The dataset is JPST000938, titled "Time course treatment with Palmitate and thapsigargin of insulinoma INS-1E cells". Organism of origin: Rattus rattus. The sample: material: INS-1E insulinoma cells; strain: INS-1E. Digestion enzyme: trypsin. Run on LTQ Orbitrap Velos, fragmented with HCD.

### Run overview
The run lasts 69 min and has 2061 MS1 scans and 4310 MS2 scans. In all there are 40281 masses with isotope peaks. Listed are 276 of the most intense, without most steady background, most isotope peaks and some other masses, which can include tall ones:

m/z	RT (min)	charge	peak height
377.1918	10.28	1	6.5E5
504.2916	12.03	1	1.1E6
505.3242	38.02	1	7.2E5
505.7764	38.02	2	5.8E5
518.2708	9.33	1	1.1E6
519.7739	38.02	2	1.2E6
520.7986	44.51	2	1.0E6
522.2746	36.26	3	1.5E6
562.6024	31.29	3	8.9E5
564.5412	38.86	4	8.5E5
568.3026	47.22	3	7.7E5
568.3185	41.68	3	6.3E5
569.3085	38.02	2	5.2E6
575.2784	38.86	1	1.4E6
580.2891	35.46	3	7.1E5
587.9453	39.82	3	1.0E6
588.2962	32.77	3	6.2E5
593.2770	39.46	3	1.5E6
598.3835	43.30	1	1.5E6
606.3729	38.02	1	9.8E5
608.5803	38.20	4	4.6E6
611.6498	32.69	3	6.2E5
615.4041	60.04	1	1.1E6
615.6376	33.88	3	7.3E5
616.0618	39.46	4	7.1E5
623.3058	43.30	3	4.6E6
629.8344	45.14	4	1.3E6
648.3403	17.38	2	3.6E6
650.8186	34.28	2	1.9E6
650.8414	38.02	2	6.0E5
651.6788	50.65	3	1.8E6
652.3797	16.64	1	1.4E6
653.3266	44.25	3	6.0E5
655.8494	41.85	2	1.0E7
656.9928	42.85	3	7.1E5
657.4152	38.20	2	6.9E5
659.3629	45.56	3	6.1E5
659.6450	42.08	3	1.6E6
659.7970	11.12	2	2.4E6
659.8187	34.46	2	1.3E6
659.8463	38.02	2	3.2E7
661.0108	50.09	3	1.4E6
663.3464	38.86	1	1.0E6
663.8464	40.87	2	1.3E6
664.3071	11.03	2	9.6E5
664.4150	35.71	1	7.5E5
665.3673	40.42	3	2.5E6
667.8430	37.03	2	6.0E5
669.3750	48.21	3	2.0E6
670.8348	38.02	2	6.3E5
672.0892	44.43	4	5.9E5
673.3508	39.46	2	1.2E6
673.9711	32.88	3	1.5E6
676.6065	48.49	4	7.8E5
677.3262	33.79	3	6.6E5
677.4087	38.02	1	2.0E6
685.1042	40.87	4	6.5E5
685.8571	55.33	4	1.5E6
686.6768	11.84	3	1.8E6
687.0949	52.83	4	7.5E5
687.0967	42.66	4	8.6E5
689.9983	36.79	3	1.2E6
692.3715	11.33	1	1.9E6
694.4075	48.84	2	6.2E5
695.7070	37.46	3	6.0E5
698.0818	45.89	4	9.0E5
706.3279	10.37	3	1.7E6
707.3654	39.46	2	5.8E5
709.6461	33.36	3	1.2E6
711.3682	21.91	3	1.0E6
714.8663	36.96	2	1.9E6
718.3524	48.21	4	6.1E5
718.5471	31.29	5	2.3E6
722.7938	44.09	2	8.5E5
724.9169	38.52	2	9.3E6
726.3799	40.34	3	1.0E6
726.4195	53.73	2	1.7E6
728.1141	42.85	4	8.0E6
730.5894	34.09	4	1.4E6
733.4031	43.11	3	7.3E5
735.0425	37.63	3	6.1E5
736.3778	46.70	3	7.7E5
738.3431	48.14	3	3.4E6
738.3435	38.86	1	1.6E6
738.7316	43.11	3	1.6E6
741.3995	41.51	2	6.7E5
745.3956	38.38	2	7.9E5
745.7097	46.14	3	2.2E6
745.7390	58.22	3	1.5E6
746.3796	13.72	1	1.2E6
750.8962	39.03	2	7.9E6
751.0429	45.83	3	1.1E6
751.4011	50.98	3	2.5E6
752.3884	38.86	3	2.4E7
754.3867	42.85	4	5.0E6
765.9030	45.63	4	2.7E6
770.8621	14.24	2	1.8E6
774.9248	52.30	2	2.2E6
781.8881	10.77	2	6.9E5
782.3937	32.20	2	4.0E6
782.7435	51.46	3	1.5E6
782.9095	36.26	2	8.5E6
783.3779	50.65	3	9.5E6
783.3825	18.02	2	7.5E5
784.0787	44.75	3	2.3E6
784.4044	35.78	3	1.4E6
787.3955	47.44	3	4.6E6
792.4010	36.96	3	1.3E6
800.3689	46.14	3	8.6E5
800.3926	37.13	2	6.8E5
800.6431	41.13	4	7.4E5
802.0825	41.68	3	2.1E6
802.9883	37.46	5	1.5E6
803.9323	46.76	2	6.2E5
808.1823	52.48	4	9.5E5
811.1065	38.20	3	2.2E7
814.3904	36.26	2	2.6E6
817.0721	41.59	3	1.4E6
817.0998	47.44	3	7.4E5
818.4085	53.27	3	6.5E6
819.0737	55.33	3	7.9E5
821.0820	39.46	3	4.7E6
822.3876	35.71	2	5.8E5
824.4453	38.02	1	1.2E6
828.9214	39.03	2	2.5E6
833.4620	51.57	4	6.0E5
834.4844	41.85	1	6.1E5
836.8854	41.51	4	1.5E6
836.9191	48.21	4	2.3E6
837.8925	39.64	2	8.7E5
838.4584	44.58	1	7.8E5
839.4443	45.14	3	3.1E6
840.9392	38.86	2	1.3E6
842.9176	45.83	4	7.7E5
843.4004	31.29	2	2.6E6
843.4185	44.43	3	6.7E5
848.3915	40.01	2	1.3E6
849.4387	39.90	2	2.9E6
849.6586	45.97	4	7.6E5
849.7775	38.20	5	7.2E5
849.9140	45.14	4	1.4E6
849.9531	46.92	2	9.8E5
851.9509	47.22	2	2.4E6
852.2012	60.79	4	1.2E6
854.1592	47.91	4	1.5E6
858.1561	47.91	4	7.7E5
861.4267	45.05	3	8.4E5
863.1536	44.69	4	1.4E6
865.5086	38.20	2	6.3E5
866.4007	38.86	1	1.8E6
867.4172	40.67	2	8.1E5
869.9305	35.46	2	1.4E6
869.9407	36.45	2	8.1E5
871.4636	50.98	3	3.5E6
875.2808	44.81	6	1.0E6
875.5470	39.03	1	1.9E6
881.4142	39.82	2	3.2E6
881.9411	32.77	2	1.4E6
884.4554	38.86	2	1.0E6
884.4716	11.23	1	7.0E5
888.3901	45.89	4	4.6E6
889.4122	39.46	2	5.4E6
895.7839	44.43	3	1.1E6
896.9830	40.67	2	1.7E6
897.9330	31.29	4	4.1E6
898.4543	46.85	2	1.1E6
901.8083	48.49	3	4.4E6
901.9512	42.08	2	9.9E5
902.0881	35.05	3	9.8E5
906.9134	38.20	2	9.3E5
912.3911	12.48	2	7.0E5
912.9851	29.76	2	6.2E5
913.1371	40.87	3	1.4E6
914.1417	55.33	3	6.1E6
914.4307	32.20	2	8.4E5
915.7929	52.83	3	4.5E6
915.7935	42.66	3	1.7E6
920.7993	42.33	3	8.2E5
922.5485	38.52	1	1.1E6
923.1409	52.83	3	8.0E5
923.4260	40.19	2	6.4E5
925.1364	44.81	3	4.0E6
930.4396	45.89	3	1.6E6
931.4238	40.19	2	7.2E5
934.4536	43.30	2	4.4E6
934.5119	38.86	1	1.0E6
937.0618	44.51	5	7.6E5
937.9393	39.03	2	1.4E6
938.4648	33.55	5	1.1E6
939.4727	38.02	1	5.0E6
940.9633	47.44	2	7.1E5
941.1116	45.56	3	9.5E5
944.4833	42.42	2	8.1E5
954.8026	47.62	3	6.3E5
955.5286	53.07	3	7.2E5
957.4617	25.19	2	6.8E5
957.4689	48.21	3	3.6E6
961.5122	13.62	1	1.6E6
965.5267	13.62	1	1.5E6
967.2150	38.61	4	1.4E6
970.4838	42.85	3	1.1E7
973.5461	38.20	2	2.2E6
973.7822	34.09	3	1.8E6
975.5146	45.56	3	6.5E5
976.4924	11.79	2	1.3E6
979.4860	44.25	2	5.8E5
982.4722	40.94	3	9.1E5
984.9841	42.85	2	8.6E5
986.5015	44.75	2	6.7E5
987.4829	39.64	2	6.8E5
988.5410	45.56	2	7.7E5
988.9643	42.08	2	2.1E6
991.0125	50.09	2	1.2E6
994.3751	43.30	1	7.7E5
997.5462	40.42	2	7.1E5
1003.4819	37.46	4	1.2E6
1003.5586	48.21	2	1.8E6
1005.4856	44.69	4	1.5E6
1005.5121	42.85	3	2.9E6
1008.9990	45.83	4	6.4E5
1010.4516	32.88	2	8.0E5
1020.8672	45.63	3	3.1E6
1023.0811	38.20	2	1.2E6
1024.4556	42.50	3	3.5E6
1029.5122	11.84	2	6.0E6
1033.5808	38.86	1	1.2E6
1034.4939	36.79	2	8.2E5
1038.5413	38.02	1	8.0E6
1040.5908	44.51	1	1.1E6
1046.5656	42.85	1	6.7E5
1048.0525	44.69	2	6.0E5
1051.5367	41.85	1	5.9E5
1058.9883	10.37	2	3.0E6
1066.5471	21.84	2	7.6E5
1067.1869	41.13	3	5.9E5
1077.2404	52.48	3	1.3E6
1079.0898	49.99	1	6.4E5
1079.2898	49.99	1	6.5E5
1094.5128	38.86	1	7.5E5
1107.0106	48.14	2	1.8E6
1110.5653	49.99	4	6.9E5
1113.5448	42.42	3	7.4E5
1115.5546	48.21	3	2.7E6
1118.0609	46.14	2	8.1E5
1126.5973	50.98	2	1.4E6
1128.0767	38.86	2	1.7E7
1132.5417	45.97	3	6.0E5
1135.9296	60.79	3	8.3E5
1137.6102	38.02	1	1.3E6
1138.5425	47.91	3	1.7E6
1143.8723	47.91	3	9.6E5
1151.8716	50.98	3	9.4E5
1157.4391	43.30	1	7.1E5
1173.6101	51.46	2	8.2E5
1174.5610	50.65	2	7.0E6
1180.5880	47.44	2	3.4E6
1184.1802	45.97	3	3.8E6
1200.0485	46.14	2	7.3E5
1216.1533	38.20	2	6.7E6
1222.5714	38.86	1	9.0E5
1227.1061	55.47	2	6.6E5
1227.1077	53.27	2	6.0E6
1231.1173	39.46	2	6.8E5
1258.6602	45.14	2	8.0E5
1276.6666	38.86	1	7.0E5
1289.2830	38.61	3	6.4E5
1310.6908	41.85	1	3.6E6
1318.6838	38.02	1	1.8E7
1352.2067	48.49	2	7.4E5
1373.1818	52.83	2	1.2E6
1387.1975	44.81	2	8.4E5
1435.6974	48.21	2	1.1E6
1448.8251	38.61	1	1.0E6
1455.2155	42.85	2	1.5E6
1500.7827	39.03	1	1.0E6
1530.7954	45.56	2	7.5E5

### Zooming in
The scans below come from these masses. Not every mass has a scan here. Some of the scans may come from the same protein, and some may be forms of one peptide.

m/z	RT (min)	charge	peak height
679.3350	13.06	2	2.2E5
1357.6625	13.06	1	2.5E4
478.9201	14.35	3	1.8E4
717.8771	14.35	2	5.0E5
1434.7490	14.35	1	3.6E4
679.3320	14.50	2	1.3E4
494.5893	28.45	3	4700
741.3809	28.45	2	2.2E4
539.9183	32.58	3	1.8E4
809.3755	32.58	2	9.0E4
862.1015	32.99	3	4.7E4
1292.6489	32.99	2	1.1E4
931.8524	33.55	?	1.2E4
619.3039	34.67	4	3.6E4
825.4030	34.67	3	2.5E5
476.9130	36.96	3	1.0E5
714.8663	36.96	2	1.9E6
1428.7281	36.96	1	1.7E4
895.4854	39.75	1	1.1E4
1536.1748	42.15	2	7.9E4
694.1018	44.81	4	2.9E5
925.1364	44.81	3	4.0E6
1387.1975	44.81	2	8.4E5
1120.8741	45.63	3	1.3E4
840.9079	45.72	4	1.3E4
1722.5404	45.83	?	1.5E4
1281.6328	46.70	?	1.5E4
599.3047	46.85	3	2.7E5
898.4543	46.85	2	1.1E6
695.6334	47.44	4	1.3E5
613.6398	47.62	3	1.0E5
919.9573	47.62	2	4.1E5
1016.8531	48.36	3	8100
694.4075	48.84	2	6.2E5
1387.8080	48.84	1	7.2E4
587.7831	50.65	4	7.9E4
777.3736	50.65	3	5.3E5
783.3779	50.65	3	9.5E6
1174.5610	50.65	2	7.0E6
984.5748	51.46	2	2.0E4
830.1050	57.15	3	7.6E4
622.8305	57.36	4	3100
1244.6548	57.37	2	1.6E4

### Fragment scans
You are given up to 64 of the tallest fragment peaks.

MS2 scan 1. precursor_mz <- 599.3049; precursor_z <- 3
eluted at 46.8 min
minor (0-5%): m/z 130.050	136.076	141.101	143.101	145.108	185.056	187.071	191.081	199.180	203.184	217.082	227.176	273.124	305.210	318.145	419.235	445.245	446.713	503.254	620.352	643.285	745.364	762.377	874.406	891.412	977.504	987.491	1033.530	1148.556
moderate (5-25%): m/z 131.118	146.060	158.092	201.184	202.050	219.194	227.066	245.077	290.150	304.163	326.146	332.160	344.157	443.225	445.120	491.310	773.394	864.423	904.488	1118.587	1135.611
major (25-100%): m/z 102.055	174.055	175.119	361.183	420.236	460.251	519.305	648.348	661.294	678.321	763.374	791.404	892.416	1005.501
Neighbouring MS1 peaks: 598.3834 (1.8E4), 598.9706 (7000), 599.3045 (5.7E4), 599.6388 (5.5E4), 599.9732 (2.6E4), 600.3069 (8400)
Hits:
1. (+304.21)-DVEDEILW(+31.99)VGER 0.90
Protein: Spectrin beta chain (Sptbn1, A6JQC5, Rattus norvegicus)
Ion assignments:
  175.119 y1
  304.163 y2
  361.183 y3
  460.251 y4
  678.321 y5
  791.404 y6
  904.488 y7
  1033.530 y8
  1148.556 y9
  420.236 b1
  519.305 b2
  648.348 b3
  763.374 b4
  892.416 b5
  1005.501 b6
  1118.587 b7
  158.092 y1-NH3
  344.157 y3-NH3
  443.225 y4-NH3
  661.294 y5-NH3
  773.394 y6-H2O
  745.364 b4-H2O
  874.406 b5-H2O
  987.491 b6-H2O
  491.310 a2
  620.352 a3
  864.423 a5
  977.504 a6
  187.071 internal-GE
  199.180 internal-IL-CO
  217.082 internal-ED-CO
  227.066 internal-ED-H2O
  227.176 internal-IL
  245.077 internal-ED
  290.150 internal-W(+31.99)V-CO
  318.145 internal-W(+31.99)V
  332.160 internal-LW(+31.99)
  445.245 internal-ILW(+31.99)
  102.055 E immonium
  305.210 whole tag

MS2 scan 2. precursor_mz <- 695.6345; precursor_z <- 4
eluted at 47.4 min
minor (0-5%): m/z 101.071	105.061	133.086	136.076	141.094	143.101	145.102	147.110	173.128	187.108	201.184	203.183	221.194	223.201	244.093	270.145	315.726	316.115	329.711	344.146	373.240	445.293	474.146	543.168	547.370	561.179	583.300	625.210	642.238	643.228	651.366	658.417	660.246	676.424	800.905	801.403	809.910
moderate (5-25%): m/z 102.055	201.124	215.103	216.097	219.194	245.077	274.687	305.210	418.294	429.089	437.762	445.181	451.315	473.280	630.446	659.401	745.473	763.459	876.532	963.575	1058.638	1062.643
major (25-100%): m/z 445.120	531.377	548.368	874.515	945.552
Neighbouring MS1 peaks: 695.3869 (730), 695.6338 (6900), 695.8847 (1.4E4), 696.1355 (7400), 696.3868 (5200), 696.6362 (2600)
Hits: unidentified

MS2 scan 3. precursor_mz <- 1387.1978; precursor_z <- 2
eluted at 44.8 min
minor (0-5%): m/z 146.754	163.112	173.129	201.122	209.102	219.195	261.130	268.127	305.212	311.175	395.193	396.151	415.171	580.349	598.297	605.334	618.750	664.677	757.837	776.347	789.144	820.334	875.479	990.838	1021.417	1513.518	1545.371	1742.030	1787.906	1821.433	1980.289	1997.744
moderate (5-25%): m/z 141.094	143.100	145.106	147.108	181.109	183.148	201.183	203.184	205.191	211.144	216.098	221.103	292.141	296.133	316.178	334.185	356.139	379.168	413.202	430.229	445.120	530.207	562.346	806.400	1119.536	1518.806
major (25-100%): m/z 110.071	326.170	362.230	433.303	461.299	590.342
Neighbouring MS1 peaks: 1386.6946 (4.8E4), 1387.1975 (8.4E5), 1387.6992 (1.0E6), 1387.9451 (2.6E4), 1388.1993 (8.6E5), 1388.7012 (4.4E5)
Hits:
1. (+304.21)-GVEPSTEDLSAHM(+15.99)LPLDSQGASLV 0.90
Protein: Protein phosphatase 1 regulatory subunit 1A (Ppp1r1a, P19103, Rattus norvegicus)
Ion assignments:
  362.230 b1
  461.299 b2
  590.342 b3
  875.479 b6
  1119.536 b8
  1787.906 b14
  433.303 a2
  562.346 a3
  173.129 internal-LS-CO
  181.109 internal-AH-CO
  183.148 internal-LP-CO
  201.122 internal-LS
  209.102 internal-AH
  211.144 internal-LP
  216.098 internal-SQ
  296.133 internal-SAH
  326.170 internal-VEP
  356.139 internal-AHM(+15.99)
  413.202 internal-VEPS
  530.207 internal-PSTED
  110.071 H immonium
  305.212 whole tag

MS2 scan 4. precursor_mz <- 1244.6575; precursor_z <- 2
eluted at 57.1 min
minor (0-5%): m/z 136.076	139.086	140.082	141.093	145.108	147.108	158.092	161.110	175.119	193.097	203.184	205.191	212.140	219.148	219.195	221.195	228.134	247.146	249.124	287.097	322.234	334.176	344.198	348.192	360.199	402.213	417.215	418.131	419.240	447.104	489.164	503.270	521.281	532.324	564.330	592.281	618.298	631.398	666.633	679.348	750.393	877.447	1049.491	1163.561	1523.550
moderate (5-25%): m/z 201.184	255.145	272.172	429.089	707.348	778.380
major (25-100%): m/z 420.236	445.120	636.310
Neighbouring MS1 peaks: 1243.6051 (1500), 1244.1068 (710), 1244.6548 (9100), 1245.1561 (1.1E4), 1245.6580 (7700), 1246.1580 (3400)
Hits:
1. (+304.21)-DTDAAVGDNIGYITFVLFPR 0.99
Protein: Actin-related protein 2/3 complex subunit 2 (Arpc2, P85970, Rattus norvegicus)
Ion assignments:
  175.119 y1
  272.172 y2
  419.240 y3
  532.324 y4
  631.398 y5
  420.236 b1
  521.281 b2
  636.310 b3
  707.348 b4
  778.380 b5
  877.447 b6
  1049.491 b8
  1163.561 b9
  158.092 y1-NH3
  255.145 y2-NH3
  402.213 y3-NH3
  503.270 b2-H2O
  618.298 b3-H2O
  679.348 a4
  750.393 a5
  228.134 internal-AVG
  287.097 internal-GDN
  334.176 internal-IGY
  348.192 internal-TFV
  136.076 Y immonium

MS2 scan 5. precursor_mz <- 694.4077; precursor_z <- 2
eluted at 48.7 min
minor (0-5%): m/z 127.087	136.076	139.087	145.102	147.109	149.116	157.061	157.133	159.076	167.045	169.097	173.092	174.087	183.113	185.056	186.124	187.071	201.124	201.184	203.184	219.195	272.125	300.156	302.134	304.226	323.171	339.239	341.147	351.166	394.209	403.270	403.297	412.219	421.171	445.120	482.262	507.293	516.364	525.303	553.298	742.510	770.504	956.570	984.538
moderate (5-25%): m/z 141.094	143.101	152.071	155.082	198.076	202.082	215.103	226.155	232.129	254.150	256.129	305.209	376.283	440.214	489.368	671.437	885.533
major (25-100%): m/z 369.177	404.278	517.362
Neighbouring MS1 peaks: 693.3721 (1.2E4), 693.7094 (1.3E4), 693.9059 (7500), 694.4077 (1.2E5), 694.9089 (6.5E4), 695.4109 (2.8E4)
Hits:
1. (+304.21)-VLPGVDALSNV 0.99
Protein: Phosphoglycerate kinase 1 (Pgk1, P16617, Rattus norvegicus)
Ion assignments:
  232.129 y2
  984.538 y10
  404.278 b1
  517.362 b2
  671.437 b4
  770.504 b5
  885.533 b6
  956.570 b7
  215.103 y2-NH3
  302.134 y3-NH3
  376.283 a1
  489.368 a2
  742.510 a5
  127.087 internal-PG-CO
  155.082 internal-PG
  159.076 internal-DA-CO
  174.087 internal-SN-CO
  183.113 internal-LS-H2O
  187.071 internal-DA
  201.124 internal-LS
  202.082 internal-SN
  254.150 internal-PGV
  272.125 internal-GVD
  300.156 internal-DAL
  369.177 internal-PGVD
  440.214 internal-PGVDA
  553.298 internal-PGVDAL
  305.209 whole tag

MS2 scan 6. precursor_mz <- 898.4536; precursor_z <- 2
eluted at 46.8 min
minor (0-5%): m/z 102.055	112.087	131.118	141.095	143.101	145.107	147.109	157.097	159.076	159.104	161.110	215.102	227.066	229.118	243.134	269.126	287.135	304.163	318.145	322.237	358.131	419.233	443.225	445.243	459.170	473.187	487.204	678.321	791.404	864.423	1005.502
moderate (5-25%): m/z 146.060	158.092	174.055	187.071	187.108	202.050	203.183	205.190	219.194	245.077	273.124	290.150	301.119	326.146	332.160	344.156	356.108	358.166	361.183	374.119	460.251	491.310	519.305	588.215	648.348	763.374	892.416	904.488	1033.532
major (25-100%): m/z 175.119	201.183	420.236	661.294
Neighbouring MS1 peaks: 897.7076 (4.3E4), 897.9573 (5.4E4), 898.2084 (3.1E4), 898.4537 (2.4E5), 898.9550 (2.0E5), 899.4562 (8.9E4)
Same neutral mass as scan 1, in a different charge state and at about the same time. Shared peaks include that scan's y1, y2, y3, y4, y5, y6, y7 and y8.
Hits:
1. (+304.21)-DVEDEILW(+31.99)VGER 0.90
Protein: Spectrin beta chain (Sptbn1, A6JQC5, Rattus norvegicus)
Ion assignments:
  175.119 y1
  304.163 y2
  361.183 y3
  460.251 y4
  678.321 y5
  791.404 y6
  904.488 y7
  1033.532 y8
  420.236 b1
  519.305 b2
  648.348 b3
  763.374 b4
  892.416 b5
  1005.502 b6
  158.092 y1-NH3
  287.135 y2-NH3
  344.156 y3-NH3
  443.225 y4-NH3
  661.294 y5-NH3
  491.310 a2
  864.423 a5
  157.097 internal-VG
  159.076 internal-GE-CO
  187.071 internal-GE
  227.066 internal-ED-H2O
  229.118 internal-VE
  243.134 internal-EI
  245.077 internal-ED
  290.150 internal-W(+31.99)V-CO
  318.145 internal-W(+31.99)V
  332.160 internal-LW(+31.99)
  356.108 internal-EDE-H2O
  358.166 internal-DEI
  374.119 internal-EDE
  445.243 internal-ILW(+31.99)
  473.187 internal-VEDE
  487.204 internal-EDEI
  102.055 E immonium
  112.087 R-NH3 immonium

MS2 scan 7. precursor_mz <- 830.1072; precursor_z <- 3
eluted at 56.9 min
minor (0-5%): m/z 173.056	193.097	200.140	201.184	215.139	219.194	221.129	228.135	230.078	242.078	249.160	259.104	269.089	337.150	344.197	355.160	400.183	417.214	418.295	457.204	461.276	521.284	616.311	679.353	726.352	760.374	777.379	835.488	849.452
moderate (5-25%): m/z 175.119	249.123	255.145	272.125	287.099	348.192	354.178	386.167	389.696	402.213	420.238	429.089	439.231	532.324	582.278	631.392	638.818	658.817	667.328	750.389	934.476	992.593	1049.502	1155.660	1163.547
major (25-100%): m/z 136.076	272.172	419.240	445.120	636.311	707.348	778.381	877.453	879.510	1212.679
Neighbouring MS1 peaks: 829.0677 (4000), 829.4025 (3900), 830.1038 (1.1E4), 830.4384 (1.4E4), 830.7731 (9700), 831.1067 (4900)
The same neutral mass as scan 4, in a different charge state and at about the same time. Shared peaks include that scan's b6, b8, b9, y1, y2, y3, y4 and y5.
Hits:
1. (+304.21)-DTDAAVGDNIGYITFVLFPR 0.99
Protein: Actin-related protein 2/3 complex subunit 2 (Arpc2, P85970, Rattus norvegicus)
Ion assignments:
  175.119 y1
  272.172 y2
  419.240 y3
  532.324 y4
  631.392 y5
  879.510 y7
  992.593 y8
  1155.660 y9
  1212.679 y10
  420.238 b1
  521.284 b2
  636.311 b3
  707.348 b4
  778.381 b5
  877.453 b6
  934.476 b7
  1049.502 b8
  1163.547 b9
  255.145 y2-NH3
  402.213 y3-NH3
  760.374 b5-H2O
  679.353 a4
  750.389 a5
  849.452 a6
  173.056 internal-GD
  200.140 internal-NI-CO
  215.139 internal-IT
  221.129 internal-TF-CO
  228.135 internal-NI
  230.078 internal-DN
  249.123 internal-TF
  272.125 internal-VGD
  287.099 internal-GDN
  348.192 internal-TFV
  386.167 internal-VGDN
  400.183 internal-GDNI
  461.276 internal-ITFV
  136.076 Y immonium

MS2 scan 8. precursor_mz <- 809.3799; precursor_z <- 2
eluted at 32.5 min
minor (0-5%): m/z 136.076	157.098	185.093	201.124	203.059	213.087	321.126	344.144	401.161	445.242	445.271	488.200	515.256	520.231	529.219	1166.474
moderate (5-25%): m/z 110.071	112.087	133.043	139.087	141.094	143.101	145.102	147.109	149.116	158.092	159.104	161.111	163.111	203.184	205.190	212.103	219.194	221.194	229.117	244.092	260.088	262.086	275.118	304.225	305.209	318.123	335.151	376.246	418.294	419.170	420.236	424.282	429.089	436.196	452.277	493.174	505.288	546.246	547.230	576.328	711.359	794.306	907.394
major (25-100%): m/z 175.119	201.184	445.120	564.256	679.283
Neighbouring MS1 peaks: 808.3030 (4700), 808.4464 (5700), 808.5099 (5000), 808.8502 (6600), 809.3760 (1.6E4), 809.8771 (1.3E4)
Hits:
1. (+304.21)-FSGDLDDQTC(+57.02)R 0.99
Protein: Lupus La protein homolog (Ssb, P38656, Rattus norvegicus)
Ion assignments:
  175.119 y1
  335.151 y2
  436.196 y3
  564.256 y4
  679.283 y5
  794.306 y6
  907.394 y7
  1166.474 y10
  452.277 b1
  711.359 b4
  158.092 y1-NH3
  318.123 y2-NH3
  419.170 y3-NH3
  546.246 y4-H2O
  547.230 y4-NH3
  424.282 a1
  260.088 internal-SGD
  344.144 internal-DLD
  401.161 internal-GDLD
  112.087 R-NH3 immonium
  133.043 C(cam) immonium
  305.209 whole tag

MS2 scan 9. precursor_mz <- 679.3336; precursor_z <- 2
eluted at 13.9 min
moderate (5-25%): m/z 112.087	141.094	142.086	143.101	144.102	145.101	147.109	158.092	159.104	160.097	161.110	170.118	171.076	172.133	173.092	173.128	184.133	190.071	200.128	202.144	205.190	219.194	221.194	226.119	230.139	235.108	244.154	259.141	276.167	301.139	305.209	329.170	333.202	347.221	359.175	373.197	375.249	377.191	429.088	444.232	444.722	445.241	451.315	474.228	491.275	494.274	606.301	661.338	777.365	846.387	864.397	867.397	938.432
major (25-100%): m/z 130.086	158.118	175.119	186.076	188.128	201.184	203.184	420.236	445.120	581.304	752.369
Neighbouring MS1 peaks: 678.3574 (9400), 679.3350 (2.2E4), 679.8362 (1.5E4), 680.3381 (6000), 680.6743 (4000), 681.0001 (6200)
Hits:
1. (+304.21)-DAN(+0.98)GNSFATR 0.98
Protein: Small ribosomal subunit protein eS4 (Rps4x, P62703, Rattus norvegicus)
Ion assignments:
  175.119 y1
  276.167 y2
  494.274 y4
  581.304 y5
  752.369 y7
  867.397 y8
  938.432 y9
  420.236 b1
  491.275 b2
  606.301 b3
  777.365 b5
  864.397 b6
  158.092 y1-NH3
  259.141 y2-NH3
  846.387 b6-H2O
  112.087 R-NH3 immonium
  305.209 whole tag

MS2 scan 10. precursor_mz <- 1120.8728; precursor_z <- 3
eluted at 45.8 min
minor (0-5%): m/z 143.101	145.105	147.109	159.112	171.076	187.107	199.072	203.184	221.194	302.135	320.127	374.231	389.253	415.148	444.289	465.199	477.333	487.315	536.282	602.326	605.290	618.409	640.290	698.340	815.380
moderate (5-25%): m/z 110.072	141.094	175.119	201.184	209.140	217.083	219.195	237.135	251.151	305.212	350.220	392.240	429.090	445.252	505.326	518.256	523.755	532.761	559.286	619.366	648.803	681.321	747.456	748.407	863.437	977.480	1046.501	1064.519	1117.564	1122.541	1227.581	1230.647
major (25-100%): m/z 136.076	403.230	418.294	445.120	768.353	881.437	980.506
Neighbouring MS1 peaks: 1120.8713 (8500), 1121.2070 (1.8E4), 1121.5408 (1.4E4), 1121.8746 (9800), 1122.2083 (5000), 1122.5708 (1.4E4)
Hits:
1. (+304.21)-LSNEDNSYSVDTSEVADLHVISYDVER 0.99
Protein: Ring finger protein 213 (Rnf213, A0A8I6AKP6, Rattus norvegicus)
Ion assignments:
  175.119 y1
  403.230 y3
  518.256 y4
  681.321 y5
  768.353 y6
  881.437 y7
  980.506 y8
  1117.564 y9
  559.286 y9++
  1230.647 y10
  418.294 b1
  505.326 b2
  619.366 b3
  748.407 b4
  863.437 b5
  977.480 b6
  1064.519 b7
  1227.581 b8
  487.315 b2-H2O
  1046.501 b7-H2O
  477.333 a2
  159.112 internal-SV-CO
  187.107 internal-SV
  199.072 internal-DT-H2O
  209.140 internal-HV-CO
  217.083 internal-DT
  237.135 internal-HV
  251.151 internal-LH
  302.135 internal-SVD
  350.220 internal-LHV
  465.199 internal-YSVD
  110.072 H immonium
  136.076 Y immonium
  305.212 whole tag

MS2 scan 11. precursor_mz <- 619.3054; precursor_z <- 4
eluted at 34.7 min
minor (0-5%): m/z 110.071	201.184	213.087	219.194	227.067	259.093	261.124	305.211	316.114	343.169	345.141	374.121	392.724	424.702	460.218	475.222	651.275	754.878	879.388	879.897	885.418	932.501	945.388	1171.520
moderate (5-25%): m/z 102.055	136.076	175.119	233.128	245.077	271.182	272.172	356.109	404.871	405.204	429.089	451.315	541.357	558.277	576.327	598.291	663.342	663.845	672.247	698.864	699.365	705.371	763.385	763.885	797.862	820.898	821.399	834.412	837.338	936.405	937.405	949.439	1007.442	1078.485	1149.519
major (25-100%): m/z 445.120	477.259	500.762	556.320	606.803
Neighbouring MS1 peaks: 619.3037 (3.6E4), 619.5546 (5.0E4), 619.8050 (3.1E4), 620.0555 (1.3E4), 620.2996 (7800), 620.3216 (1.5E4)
Hits:
1. (+304.21)-GDVEEDEAIPDSEQDIRPR 0.99
Protein: Transportin-1 (Tnpo1, F1LQP9, Rattus norvegicus)
Ion assignments:
  175.119 y1
  272.172 y2
  541.357 y4
  271.182 y4++
  392.724 y6++
  500.762 y8++
  558.277 y9++
  606.803 y10++
  404.871 y10+++
  663.342 y11++
  698.864 y12++
  763.385 y13++
  820.898 y14++
  885.418 y15++
  477.259 b2
  576.327 b3
  705.371 b4
  834.412 b5
  949.439 b6
  1078.485 b7
  1149.519 b8
  598.291 y10-NH3++
  213.087 internal-PD
  227.067 internal-ED-H2O
  245.077 internal-ED
  259.093 internal-EE
  316.114 internal-DEA
  345.141 internal-SEQ
  356.109 internal-EED-H2O
  374.121 internal-EED
  672.247 internal-PDSEQD
  102.055 E immonium
  305.211 whole tag
  405.204 y10+++ isotope
  663.845 y11++ isotope
  699.365 y12++ isotope
  763.885 y13++ isotope
  821.399 y14++ isotope

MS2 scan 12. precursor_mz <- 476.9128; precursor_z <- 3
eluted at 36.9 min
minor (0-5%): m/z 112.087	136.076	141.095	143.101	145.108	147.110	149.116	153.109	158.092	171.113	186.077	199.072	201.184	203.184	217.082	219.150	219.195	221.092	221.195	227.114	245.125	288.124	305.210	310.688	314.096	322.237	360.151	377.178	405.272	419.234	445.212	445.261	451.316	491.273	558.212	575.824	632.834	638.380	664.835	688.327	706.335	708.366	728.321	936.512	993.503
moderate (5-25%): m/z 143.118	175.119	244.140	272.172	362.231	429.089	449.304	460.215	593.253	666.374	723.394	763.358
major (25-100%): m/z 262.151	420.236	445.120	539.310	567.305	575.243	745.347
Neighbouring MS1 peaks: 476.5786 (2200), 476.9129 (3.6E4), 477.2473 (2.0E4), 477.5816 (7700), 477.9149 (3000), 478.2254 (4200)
Hits:
1. (+304.21)-DFVGLDTDSR 0.99
Protein: Trafficking protein particle complex subunit 9 (Trappc9, E9PU02, Rattus norvegicus)
Ion assignments:
  175.119 y1
  262.151 y2
  377.178 y3
  593.253 y5
  706.335 y6
  763.358 y7
  420.236 b1
  567.305 b2
  666.374 b3
  723.394 b4
  158.092 y1-NH3
  244.140 y2-H2O
  245.125 y2-NH3
  360.151 y3-NH3
  460.215 y4-H2O
  575.243 y5-H2O
  288.124 y5-H2O++
  688.327 y6-H2O
  745.347 y7-H2O
  539.310 a2
  638.380 a3
  143.118 internal-GL-CO
  171.113 internal-GL
  199.072 internal-DT-H2O
  217.082 internal-DT
  112.087 R-NH3 immonium
  305.210 whole tag

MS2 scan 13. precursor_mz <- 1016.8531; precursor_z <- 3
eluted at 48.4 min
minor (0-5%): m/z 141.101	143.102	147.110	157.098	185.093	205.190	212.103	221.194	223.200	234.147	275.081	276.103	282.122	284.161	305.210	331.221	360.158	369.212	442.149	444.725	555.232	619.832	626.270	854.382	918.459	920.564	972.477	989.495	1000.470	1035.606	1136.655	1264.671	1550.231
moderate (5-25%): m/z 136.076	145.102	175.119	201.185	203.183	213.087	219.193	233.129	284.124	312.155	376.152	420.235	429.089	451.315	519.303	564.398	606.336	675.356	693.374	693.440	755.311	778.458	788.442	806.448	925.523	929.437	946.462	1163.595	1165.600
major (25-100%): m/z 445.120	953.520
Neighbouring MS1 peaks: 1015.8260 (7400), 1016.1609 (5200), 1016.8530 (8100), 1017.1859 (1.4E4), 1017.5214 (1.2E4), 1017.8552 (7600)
Hits:
1. (+304.21)-DVSSLFPDVVNC(+57.02)M(+15.99)QTDNLELK(+304.21) 0.99
Protein: AP-2 complex subunit beta (Ap2b1, P62944, Rattus norvegicus)
Ion assignments:
  451.315 y1
  564.398 y2
  693.440 y3
  920.564 y5
  1035.606 y6
  1136.655 y7
  420.235 b1
  519.303 b2
  606.336 b3
  693.374 b4
  806.448 b5
  953.520 b6
  1165.600 b8
  1264.671 b9
  675.356 b4-H2O
  788.442 b5-H2O
  778.458 a5
  925.523 a6
  312.155 internal-PDV
  360.158 internal-FPD
  305.210 whole tag

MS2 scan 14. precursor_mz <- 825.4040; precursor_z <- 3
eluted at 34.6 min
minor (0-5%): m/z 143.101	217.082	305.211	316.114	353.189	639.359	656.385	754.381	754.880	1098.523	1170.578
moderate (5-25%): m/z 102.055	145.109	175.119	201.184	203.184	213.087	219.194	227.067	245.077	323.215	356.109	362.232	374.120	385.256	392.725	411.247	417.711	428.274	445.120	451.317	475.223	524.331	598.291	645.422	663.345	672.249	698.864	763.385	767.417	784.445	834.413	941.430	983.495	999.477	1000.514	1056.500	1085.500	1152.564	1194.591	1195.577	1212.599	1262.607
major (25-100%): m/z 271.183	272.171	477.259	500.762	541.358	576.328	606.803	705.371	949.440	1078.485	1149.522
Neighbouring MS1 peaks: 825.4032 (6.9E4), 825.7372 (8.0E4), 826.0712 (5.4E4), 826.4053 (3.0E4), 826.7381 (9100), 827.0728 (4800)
Same neutral mass as scan 11, in a different charge state and at about the same time. Shared peaks include that scan's y4, y4++, y6++, y8++, y10++, y11++, y12++ and y13++.
Hits:
1. (+304.21)-GDVEEDEAIPDSEQDIRPR 0.99
Protein: Transportin-1 (Tnpo1, F1LQP9, Rattus norvegicus)
Ion assignments:
  175.119 y1
  272.171 y2
  428.274 y3
  541.358 y4
  271.183 y4++
  656.385 y5
  784.445 y6
  392.725 y6++
  1000.514 y8
  500.762 y8++
  1212.599 y10
  606.803 y10++
  663.345 y11++
  698.864 y12++
  763.385 y13++
  999.477 y17++
  362.232 b1
  477.259 b2
  576.328 b3
  705.371 b4
  834.413 b5
  949.440 b6
  1078.485 b7
  1149.522 b8
  1262.607 b9
  411.247 y3-NH3
  524.331 y4-NH3
  639.359 y5-NH3
  767.417 y6-NH3
  983.495 y8-NH3
  1098.523 y9-NH3
  1194.591 y10-H2O
  1195.577 y10-NH3
  598.291 y10-NH3++
  754.381 y13-H2O++
  941.430 y16-NH3++
  213.087 internal-PD
  217.082 internal-SE
  227.067 internal-ED-H2O
  245.077 internal-ED
  316.114 internal-DEA
  356.109 internal-EED-H2O
  374.120 internal-EED
  672.249 internal-PDSEQD
  102.055 E immonium
  305.211 whole tag
  754.880 y13-H2O++ isotope

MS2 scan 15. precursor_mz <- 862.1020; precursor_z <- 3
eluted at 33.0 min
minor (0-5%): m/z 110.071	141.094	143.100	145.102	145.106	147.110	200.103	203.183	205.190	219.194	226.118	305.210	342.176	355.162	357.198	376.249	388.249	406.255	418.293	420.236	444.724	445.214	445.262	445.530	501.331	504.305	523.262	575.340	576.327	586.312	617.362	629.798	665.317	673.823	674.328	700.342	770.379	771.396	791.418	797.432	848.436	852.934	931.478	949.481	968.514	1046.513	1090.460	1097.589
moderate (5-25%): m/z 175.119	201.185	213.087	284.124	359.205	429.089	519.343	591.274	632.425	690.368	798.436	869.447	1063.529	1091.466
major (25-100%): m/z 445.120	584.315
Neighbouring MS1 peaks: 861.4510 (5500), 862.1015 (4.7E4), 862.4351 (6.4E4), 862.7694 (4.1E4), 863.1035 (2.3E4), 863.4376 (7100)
Hits:
1. (+304.21)-AQADTGTNPDAAAQVVADPQPSR 0.99
Protein: GIPC PDZ domain containing family, member 3 (Gipc3, A0ABK0LNW2, Rattus norvegicus)
Ion assignments:
  175.119 y1
  359.205 y3
  584.315 y5
  770.379 y7
  869.447 y8
  968.514 y9
  376.249 b1
  504.305 b2
  575.340 b3
  690.368 b4
  791.418 b5
  848.436 b6
  949.481 b7
  1063.529 b8
  342.176 y3-NH3
  931.478 b7-H2O
  1046.513 b8-NH3
  284.124 internal-PDA
  355.162 internal-PDAA
  305.210 whole tag
  771.396 y7 isotope

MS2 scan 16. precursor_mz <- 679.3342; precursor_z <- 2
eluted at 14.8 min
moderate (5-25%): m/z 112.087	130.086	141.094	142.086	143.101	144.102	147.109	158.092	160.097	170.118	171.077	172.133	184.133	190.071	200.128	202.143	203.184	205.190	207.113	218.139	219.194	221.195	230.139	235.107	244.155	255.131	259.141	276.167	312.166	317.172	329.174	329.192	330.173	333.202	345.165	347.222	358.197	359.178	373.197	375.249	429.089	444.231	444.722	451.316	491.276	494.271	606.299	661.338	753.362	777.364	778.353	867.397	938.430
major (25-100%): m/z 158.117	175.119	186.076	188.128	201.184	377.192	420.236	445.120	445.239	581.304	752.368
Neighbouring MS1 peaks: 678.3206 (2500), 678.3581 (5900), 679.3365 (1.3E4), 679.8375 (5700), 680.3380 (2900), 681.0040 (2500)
Hits: unidentified

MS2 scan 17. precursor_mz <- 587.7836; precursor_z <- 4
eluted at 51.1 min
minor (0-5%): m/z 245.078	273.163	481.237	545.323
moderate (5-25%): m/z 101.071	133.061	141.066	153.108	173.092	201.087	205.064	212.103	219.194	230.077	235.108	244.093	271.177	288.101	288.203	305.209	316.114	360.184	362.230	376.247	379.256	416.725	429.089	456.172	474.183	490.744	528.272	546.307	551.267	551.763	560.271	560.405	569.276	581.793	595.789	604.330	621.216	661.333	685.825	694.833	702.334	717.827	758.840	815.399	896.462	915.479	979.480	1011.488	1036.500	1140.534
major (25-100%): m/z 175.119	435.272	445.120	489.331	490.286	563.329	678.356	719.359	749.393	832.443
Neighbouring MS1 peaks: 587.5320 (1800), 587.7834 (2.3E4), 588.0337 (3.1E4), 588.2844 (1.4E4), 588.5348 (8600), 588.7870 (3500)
Hits:
1. (+304.21)-GQNDLM(+15.99)GTAEDFADQFLR 0.99
Protein: Surfeit locus protein 1 (Surf4, A0A8L2UMZ7, Rattus norvegicus)
Ion assignments:
  175.119 y1
  288.203 y2
  435.272 y3
  563.329 y4
  678.356 y5
  749.393 y6
  896.462 y7
  1011.488 y8
  1140.534 y9
  758.840 y13++
  362.230 b1
  604.330 b3
  719.359 b4
  832.443 b5
  979.480 b6
  1036.500 b7
  271.177 y2-NH3
  545.323 y4-H2O
  546.307 y4-NH3
  661.333 y5-NH3
  702.334 b4-NH3
  915.479 b6-CH4SO
  173.092 internal-TA
  201.087 internal-AE
  205.064 internal-M(+15.99)G
  230.077 internal-ND
  244.093 internal-DQ
  245.078 internal-ED
  316.114 internal-AED
  101.071 Q immonium
  305.209 whole tag

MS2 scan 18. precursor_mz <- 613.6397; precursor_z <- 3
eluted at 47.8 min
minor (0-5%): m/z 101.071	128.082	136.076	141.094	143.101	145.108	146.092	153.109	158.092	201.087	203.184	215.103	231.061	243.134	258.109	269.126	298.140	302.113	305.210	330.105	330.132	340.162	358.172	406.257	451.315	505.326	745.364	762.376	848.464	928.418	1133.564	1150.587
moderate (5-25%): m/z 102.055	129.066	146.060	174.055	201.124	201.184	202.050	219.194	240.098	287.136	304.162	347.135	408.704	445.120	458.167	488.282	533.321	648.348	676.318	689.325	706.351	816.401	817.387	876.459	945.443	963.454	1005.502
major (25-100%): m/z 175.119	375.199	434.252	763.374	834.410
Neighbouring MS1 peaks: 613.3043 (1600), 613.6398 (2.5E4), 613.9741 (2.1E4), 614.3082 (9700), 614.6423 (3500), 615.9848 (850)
Hits:
1. (+304.21)-EVDDLEQW(+31.99)IAER 0.90
Protein: Spectrin beta chain (Sptbn1, A6JQC5, Rattus norvegicus)
Ion assignments:
  175.119 y1
  304.162 y2
  375.199 y3
  488.282 y4
  706.351 y5
  834.410 y6
  963.454 y7
  434.252 b1
  533.321 b2
  648.348 b3
  763.374 b4
  876.459 b5
  1005.502 b6
  1133.564 b7
  158.092 y1-NH3
  287.136 y2-NH3
  358.172 y3-NH3
  689.325 y5-NH3
  816.401 y6-H2O
  817.387 y6-NH3
  408.704 y6-H2O++
  945.443 y7-H2O
  745.364 b4-H2O
  406.257 a1
  505.326 a2
  848.464 a5
  201.087 internal-AE
  215.103 internal-VD
  231.061 internal-DD
  240.098 internal-EQ-H2O
  243.134 internal-LE
  258.109 internal-EQ
  330.132 internal-VDD
  347.135 internal-QW(+31.99)
  101.071 Q immonium
  102.055 E immonium
  305.210 whole tag

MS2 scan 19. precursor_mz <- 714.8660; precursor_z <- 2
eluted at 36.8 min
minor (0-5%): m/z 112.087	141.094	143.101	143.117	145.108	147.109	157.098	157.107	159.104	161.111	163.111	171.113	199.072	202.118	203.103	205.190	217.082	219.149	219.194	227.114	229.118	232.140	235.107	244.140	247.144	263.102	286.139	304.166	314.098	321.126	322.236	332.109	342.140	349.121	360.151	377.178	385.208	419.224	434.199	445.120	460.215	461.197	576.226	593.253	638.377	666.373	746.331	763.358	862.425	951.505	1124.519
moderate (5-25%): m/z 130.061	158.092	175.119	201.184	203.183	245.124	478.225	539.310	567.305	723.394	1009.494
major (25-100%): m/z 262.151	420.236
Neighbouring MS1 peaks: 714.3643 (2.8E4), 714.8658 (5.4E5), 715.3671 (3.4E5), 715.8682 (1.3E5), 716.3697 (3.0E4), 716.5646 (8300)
Same neutral mass as scan 12, at another charge and at about the same time. Recurring here: that scan's b2, b3, b4, y1, y2, y3, y5 and y7.
Hits:
1. (+304.21)-DFVGLDTDSR 0.99
Protein: Trafficking protein particle complex subunit 9 (Trappc9, E9PU02, Rattus norvegicus)
Ion assignments:
  175.119 y1
  262.151 y2
  377.178 y3
  478.225 y4
  593.253 y5
  763.358 y7
  862.425 y8
  1009.494 y9
  420.236 b1
  567.305 b2
  666.373 b3
  723.394 b4
  951.505 b6
  157.107 y1-H2O
  158.092 y1-NH3
  244.140 y2-H2O
  245.124 y2-NH3
  360.151 y3-NH3
  460.215 y4-H2O
  461.197 y4-NH3
  576.226 y5-NH3
  746.331 y7-NH3
  539.310 a2
  638.377 a3
  143.117 internal-GL-CO
  157.098 internal-VG
  171.113 internal-GL
  199.072 internal-DT-H2O
  217.082 internal-DT
  219.149 internal-FV-CO
  229.118 internal-LD
  247.144 internal-FV
  286.139 internal-GLD
  304.166 internal-FVG
  314.098 internal-DTD-H2O
  332.109 internal-DTD
  385.208 internal-VGLD
  112.087 R-NH3 immonium

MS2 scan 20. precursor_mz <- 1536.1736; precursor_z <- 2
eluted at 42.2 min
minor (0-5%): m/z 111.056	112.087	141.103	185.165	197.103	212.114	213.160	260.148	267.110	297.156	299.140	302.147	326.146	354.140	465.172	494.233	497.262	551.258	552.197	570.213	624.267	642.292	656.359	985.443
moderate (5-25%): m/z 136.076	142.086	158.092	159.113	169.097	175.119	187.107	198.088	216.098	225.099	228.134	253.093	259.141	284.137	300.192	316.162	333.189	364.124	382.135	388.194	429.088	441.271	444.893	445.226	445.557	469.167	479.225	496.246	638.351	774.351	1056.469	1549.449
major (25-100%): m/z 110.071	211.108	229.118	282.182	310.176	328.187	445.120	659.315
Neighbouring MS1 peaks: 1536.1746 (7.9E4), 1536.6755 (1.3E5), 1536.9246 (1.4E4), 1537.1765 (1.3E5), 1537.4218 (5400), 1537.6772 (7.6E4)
Hits:
1. (+42.01)-VSVINTVDTSHEDM(+15.99)IHDAQM(+15.99)DYYGTR 0.90
Protein: Protein SEC13 homolog (Sec13, Q5XFW8, Rattus norvegicus)
Ion assignments:
  175.119 y1
  333.189 y3
  496.246 y4
  659.315 y5
  774.351 y6
  142.086 b1
  229.118 b2
  328.187 b3
  441.271 b4
  656.359 b6
  158.092 y1-NH3
  259.141 y2-NH3
  316.162 y3-NH3
  479.225 y4-NH3
  642.292 y5-NH3
  985.443 y8-CH4SO
  1056.469 y9-CH4SO
  211.108 b2-H2O
  310.176 b3-H2O
  638.351 b6-H2O
  300.192 a3
  159.113 internal-SV-CO
  169.097 internal-SV-H2O
  185.165 internal-VI-CO
  187.107 internal-SV
  197.103 internal-SH-CO
  198.088 internal-NT-H2O
  213.160 internal-VI
  216.098 internal-NT
  225.099 internal-SH
  228.134 internal-IN
  253.093 internal-HD
  267.110 internal-HE
  326.146 internal-TSH
  354.140 internal-SHE
  364.124 internal-HED-H2O
  382.135 internal-HED
  469.167 internal-SHED
  110.071 H immonium
  112.087 R-NH3 immonium
  136.076 Y immonium
  212.114 b2-H2O isotope
  260.148 y2-NH3 isotope

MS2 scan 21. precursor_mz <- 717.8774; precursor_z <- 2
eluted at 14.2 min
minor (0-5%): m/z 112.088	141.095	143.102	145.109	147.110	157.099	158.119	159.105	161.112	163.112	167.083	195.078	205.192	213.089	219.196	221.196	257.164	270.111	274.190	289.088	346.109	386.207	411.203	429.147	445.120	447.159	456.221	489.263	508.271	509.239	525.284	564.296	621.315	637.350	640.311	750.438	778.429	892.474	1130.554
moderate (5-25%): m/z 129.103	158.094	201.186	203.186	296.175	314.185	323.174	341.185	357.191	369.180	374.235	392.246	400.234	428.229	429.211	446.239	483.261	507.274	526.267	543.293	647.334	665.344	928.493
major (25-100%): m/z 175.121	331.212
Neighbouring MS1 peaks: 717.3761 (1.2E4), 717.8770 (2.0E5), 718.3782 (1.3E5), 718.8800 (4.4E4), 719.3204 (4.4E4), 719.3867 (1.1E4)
Hits:
1. (+304.21)-SDGTLNPN(+0.98)GVR 0.99
Protein: Acetoacetyl-CoA synthetase (Aacs, Q9JMI1, Rattus norvegicus)
Ion assignments:
  175.121 y1
  274.190 y2
  331.212 y3
  446.239 y4
  543.293 y5
  928.493 y9
  392.246 b1
  507.274 b2
  564.296 b3
  665.344 b4
  778.429 b5
  892.474 b6
  158.094 y1-NH3
  257.164 y2-NH3
  314.185 y3-NH3
  428.229 y4-H2O
  429.211 y4-NH3
  526.267 y5-NH3
  640.311 y6-NH3
  489.263 b2-H2O
  647.334 b4-H2O
  637.350 a4
  750.438 a5
  129.103 internal-GV-CO
  157.099 internal-GV
  213.089 internal-PN(+0.98)
  270.111 internal-PN(+0.98)G
  369.180 internal-PN(+0.98)GV
  386.207 internal-GTLN
  112.088 R-NH3 immonium
  508.271 b2 isotope

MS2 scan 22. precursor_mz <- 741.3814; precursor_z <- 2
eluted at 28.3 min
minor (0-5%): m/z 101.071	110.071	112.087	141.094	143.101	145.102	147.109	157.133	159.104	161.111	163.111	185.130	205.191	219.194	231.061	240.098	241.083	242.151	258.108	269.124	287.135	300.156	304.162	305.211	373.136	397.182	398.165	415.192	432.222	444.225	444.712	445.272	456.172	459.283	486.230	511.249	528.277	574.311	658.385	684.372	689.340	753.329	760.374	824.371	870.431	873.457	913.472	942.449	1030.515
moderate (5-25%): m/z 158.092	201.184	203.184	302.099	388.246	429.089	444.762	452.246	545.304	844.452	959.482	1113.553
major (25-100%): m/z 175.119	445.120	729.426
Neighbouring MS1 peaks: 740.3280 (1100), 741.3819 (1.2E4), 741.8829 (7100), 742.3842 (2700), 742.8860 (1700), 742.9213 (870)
Hits:
1. (+304.21)-M(+15.99)AN(+0.98)DAILQER 0.99
Protein: Nuclear receptor coactivator 5 (Ncoa5, A0A8I6AHM9, Rattus norvegicus)
Ion assignments:
  175.119 y1
  304.162 y2
  432.222 y3
  545.304 y4
  658.385 y5
  729.426 y6
  844.452 y7
  959.482 y8
  1030.515 y9
  452.246 b1
  824.371 b5
  158.092 y1-NH3
  287.135 y2-NH3
  415.192 y3-NH3
  528.277 y4-NH3
  942.449 y8-NH3
  459.283 b2-CH4SO
  574.311 b3-CH4SO
  689.340 b4-CH4SO
  760.374 b5-CH4SO
  873.457 b6-CH4SO
  300.156 internal-DAI
  302.099 internal-AN(+0.98)D
  373.136 internal-AN(+0.98)DA
  101.071 Q immonium
  112.087 R-NH3 immonium
  305.211 whole tag

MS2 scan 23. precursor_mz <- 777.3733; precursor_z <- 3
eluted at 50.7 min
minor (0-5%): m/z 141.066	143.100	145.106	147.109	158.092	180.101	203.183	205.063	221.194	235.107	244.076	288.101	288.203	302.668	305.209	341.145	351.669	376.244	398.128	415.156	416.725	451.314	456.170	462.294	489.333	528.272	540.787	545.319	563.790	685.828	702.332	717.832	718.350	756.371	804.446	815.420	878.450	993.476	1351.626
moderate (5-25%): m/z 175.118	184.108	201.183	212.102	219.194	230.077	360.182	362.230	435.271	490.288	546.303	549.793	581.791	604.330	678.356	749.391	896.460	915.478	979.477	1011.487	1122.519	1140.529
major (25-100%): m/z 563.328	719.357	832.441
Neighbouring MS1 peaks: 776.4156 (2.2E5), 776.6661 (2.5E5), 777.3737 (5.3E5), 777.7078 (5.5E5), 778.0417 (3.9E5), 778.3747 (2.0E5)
Relative to scan 17, this peptide measures about 18.01 Da lighter. Recurring here: that scan's y2, y3, y4, y5, y6, y7, y8 and y9.
Hits:
1. (+304.21)-GQNDLM(+15.99)GT(-18.01)AEDFADQFLR 0.80
2. (+304.21)-GQNDLM(+15.99)GTAE(-18.01)DFADQFLR 0.05
3. something else 0.15
Too few site-determining ions to place the modification firmly.
Protein: Surfeit locus protein 1 (Surf4, A0A8L2UMZ7, Rattus norvegicus)
Ion assignments (best match):
  175.118 y1
  288.203 y2
  435.271 y3
  563.328 y4
  678.356 y5
  749.391 y6
  896.460 y7
  1011.487 y8
  1140.529 y9
  1351.626 y12
  362.230 b1
  490.288 b2
  604.330 b3
  719.357 b4
  832.441 b5
  979.477 b6
  158.092 y1-NH3
  545.319 y4-H2O
  546.303 y4-NH3
  878.450 y7-H2O
  993.476 y8-H2O
  1122.519 y9-H2O
  702.332 b4-NH3
  815.420 b5-NH3
  915.478 b6-CH4SO
  462.294 a2
  804.446 a5
  141.066 internal-GT(-18.01)
  205.063 internal-M(+15.99)G
  212.102 internal-GT(-18.01)A
  230.077 internal-ND
  288.101 internal-M(+15.99)GT(-18.01)
  341.145 internal-GT(-18.01)AE
  305.209 whole tag

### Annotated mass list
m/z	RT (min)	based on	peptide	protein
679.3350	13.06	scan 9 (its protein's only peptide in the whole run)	(+304.21)-DAN(+0.98)GNSFATR	Rps4x (rests on one peptide)
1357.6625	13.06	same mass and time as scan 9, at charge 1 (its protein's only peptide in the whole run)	(+304.21)-DAN(+0.98)GNSFATR	Rps4x (rests on one peptide)
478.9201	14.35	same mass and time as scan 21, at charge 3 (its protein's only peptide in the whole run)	(+304.21)-SDGTLNPN(+0.98)GVR	Aacs (rests on one peptide)
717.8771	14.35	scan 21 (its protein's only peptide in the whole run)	(+304.21)-SDGTLNPN(+0.98)GVR	Aacs (rests on one peptide)
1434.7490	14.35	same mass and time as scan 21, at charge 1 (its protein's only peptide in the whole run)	(+304.21)-SDGTLNPN(+0.98)GVR	Aacs (rests on one peptide)
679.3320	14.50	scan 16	no label	-
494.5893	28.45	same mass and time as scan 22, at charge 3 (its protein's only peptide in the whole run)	(+304.21)-M(+15.99)AN(+0.98)DAILQER	Ncoa5 (rests on one peptide)
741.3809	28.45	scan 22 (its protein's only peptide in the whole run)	(+304.21)-M(+15.99)AN(+0.98)DAILQER	Ncoa5 (rests on one peptide)
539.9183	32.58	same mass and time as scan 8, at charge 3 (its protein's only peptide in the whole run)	(+304.21)-FSGDLDDQTC(+57.02)R	Ssb (rests on one peptide)
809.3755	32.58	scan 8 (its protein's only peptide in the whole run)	(+304.21)-FSGDLDDQTC(+57.02)R	Ssb (rests on one peptide)
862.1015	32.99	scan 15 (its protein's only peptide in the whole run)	(+304.21)-AQADTGTNPDAAAQVVADPQPSR	Gipc3 (rests on one peptide)
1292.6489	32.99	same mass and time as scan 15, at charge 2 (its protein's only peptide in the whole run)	(+304.21)-AQADTGTNPDAAAQVVADPQPSR	Gipc3 (rests on one peptide)
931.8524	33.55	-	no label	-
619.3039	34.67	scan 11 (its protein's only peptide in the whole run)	(+304.21)-GDVEEDEAIPDSEQDIRPR	Tnpo1 (rests on one peptide)
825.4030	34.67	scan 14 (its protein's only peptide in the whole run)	(+304.21)-GDVEEDEAIPDSEQDIRPR	Tnpo1 (rests on one peptide)
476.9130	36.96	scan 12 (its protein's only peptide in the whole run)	(+304.21)-DFVGLDTDSR	Trappc9 (rests on one peptide)
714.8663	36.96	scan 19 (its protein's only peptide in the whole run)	(+304.21)-DFVGLDTDSR	Trappc9 (rests on one peptide)
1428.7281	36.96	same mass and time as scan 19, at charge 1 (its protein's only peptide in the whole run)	(+304.21)-DFVGLDTDSR	Trappc9 (rests on one peptide)
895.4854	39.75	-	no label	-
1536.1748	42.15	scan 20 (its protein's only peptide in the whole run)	(+42.01)-VSVINTVDTSHEDM(+15.99)IHDAQM(+15.99)DYYGTR	Sec13 (rests on one peptide)
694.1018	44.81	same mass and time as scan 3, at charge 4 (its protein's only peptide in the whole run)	(+304.21)-GVEPSTEDLSAHM(+15.99)LPLDSQGASLV	Ppp1r1a (rests on one peptide)
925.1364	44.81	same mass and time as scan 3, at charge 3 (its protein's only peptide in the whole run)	(+304.21)-GVEPSTEDLSAHM(+15.99)LPLDSQGASLV	Ppp1r1a (rests on one peptide)
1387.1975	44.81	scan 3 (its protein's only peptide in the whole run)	(+304.21)-GVEPSTEDLSAHM(+15.99)LPLDSQGASLV	Ppp1r1a (rests on one peptide)
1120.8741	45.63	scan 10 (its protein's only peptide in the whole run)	(+304.21)-LSNEDNSYSVDTSEVADLHVISYDVER	Rnf213 (rests on one peptide)
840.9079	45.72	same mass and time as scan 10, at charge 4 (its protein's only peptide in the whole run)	(+304.21)-LSNEDNSYSVDTSEVADLHVISYDVER	Rnf213 (rests on one peptide)
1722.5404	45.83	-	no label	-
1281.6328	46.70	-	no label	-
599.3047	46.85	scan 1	(+304.21)-DVEDEILW(+31.99)VGER	Sptbn1
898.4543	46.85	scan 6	(+304.21)-DVEDEILW(+31.99)VGER	Sptbn1
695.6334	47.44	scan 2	no label	-
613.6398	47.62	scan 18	(+304.21)-EVDDLEQW(+31.99)IAER	Sptbn1
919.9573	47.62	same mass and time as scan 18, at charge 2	(+304.21)-EVDDLEQW(+31.99)IAER	Sptbn1
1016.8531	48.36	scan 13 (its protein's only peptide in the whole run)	(+304.21)-DVSSLFPDVVNC(+57.02)M(+15.99)QTDNLELK(+304.21)	Ap2b1 (rests on one peptide)
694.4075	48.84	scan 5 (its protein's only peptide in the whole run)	(+304.21)-VLPGVDALSNV	Pgk1 (rests on one peptide)
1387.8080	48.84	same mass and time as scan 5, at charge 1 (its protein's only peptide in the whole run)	(+304.21)-VLPGVDALSNV	Pgk1 (rests on one peptide)
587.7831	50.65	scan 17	(+304.21)-GQNDLM(+15.99)GTAEDFADQFLR	Surf4
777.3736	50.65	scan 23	(+304.21)-GQNDLM(+15.99)GT(-18.01)AEDFADQFLR (site uncertain)	Surf4
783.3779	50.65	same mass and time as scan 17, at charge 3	(+304.21)-GQNDLM(+15.99)GTAEDFADQFLR	Surf4
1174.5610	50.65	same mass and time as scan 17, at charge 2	(+304.21)-GQNDLM(+15.99)GTAEDFADQFLR	Surf4
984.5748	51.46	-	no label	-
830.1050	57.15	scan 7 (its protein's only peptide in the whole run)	(+304.21)-DTDAAVGDNIGYITFVLFPR	Arpc2 (rests on one peptide)
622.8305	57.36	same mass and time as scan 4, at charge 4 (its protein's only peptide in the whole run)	(+304.21)-DTDAAVGDNIGYITFVLFPR	Arpc2 (rests on one peptide)
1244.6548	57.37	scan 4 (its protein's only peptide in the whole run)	(+304.21)-DTDAAVGDNIGYITFVLFPR	Arpc2 (rests on one peptide)

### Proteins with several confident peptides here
- Scans 1, 6 and 18: 2 peptides of Spectrin beta chain (Sptbn1, A6JQC5, Rattus norvegicus). These scans cover residues 1493-1504 and 1706-1717 of its 2363 residues.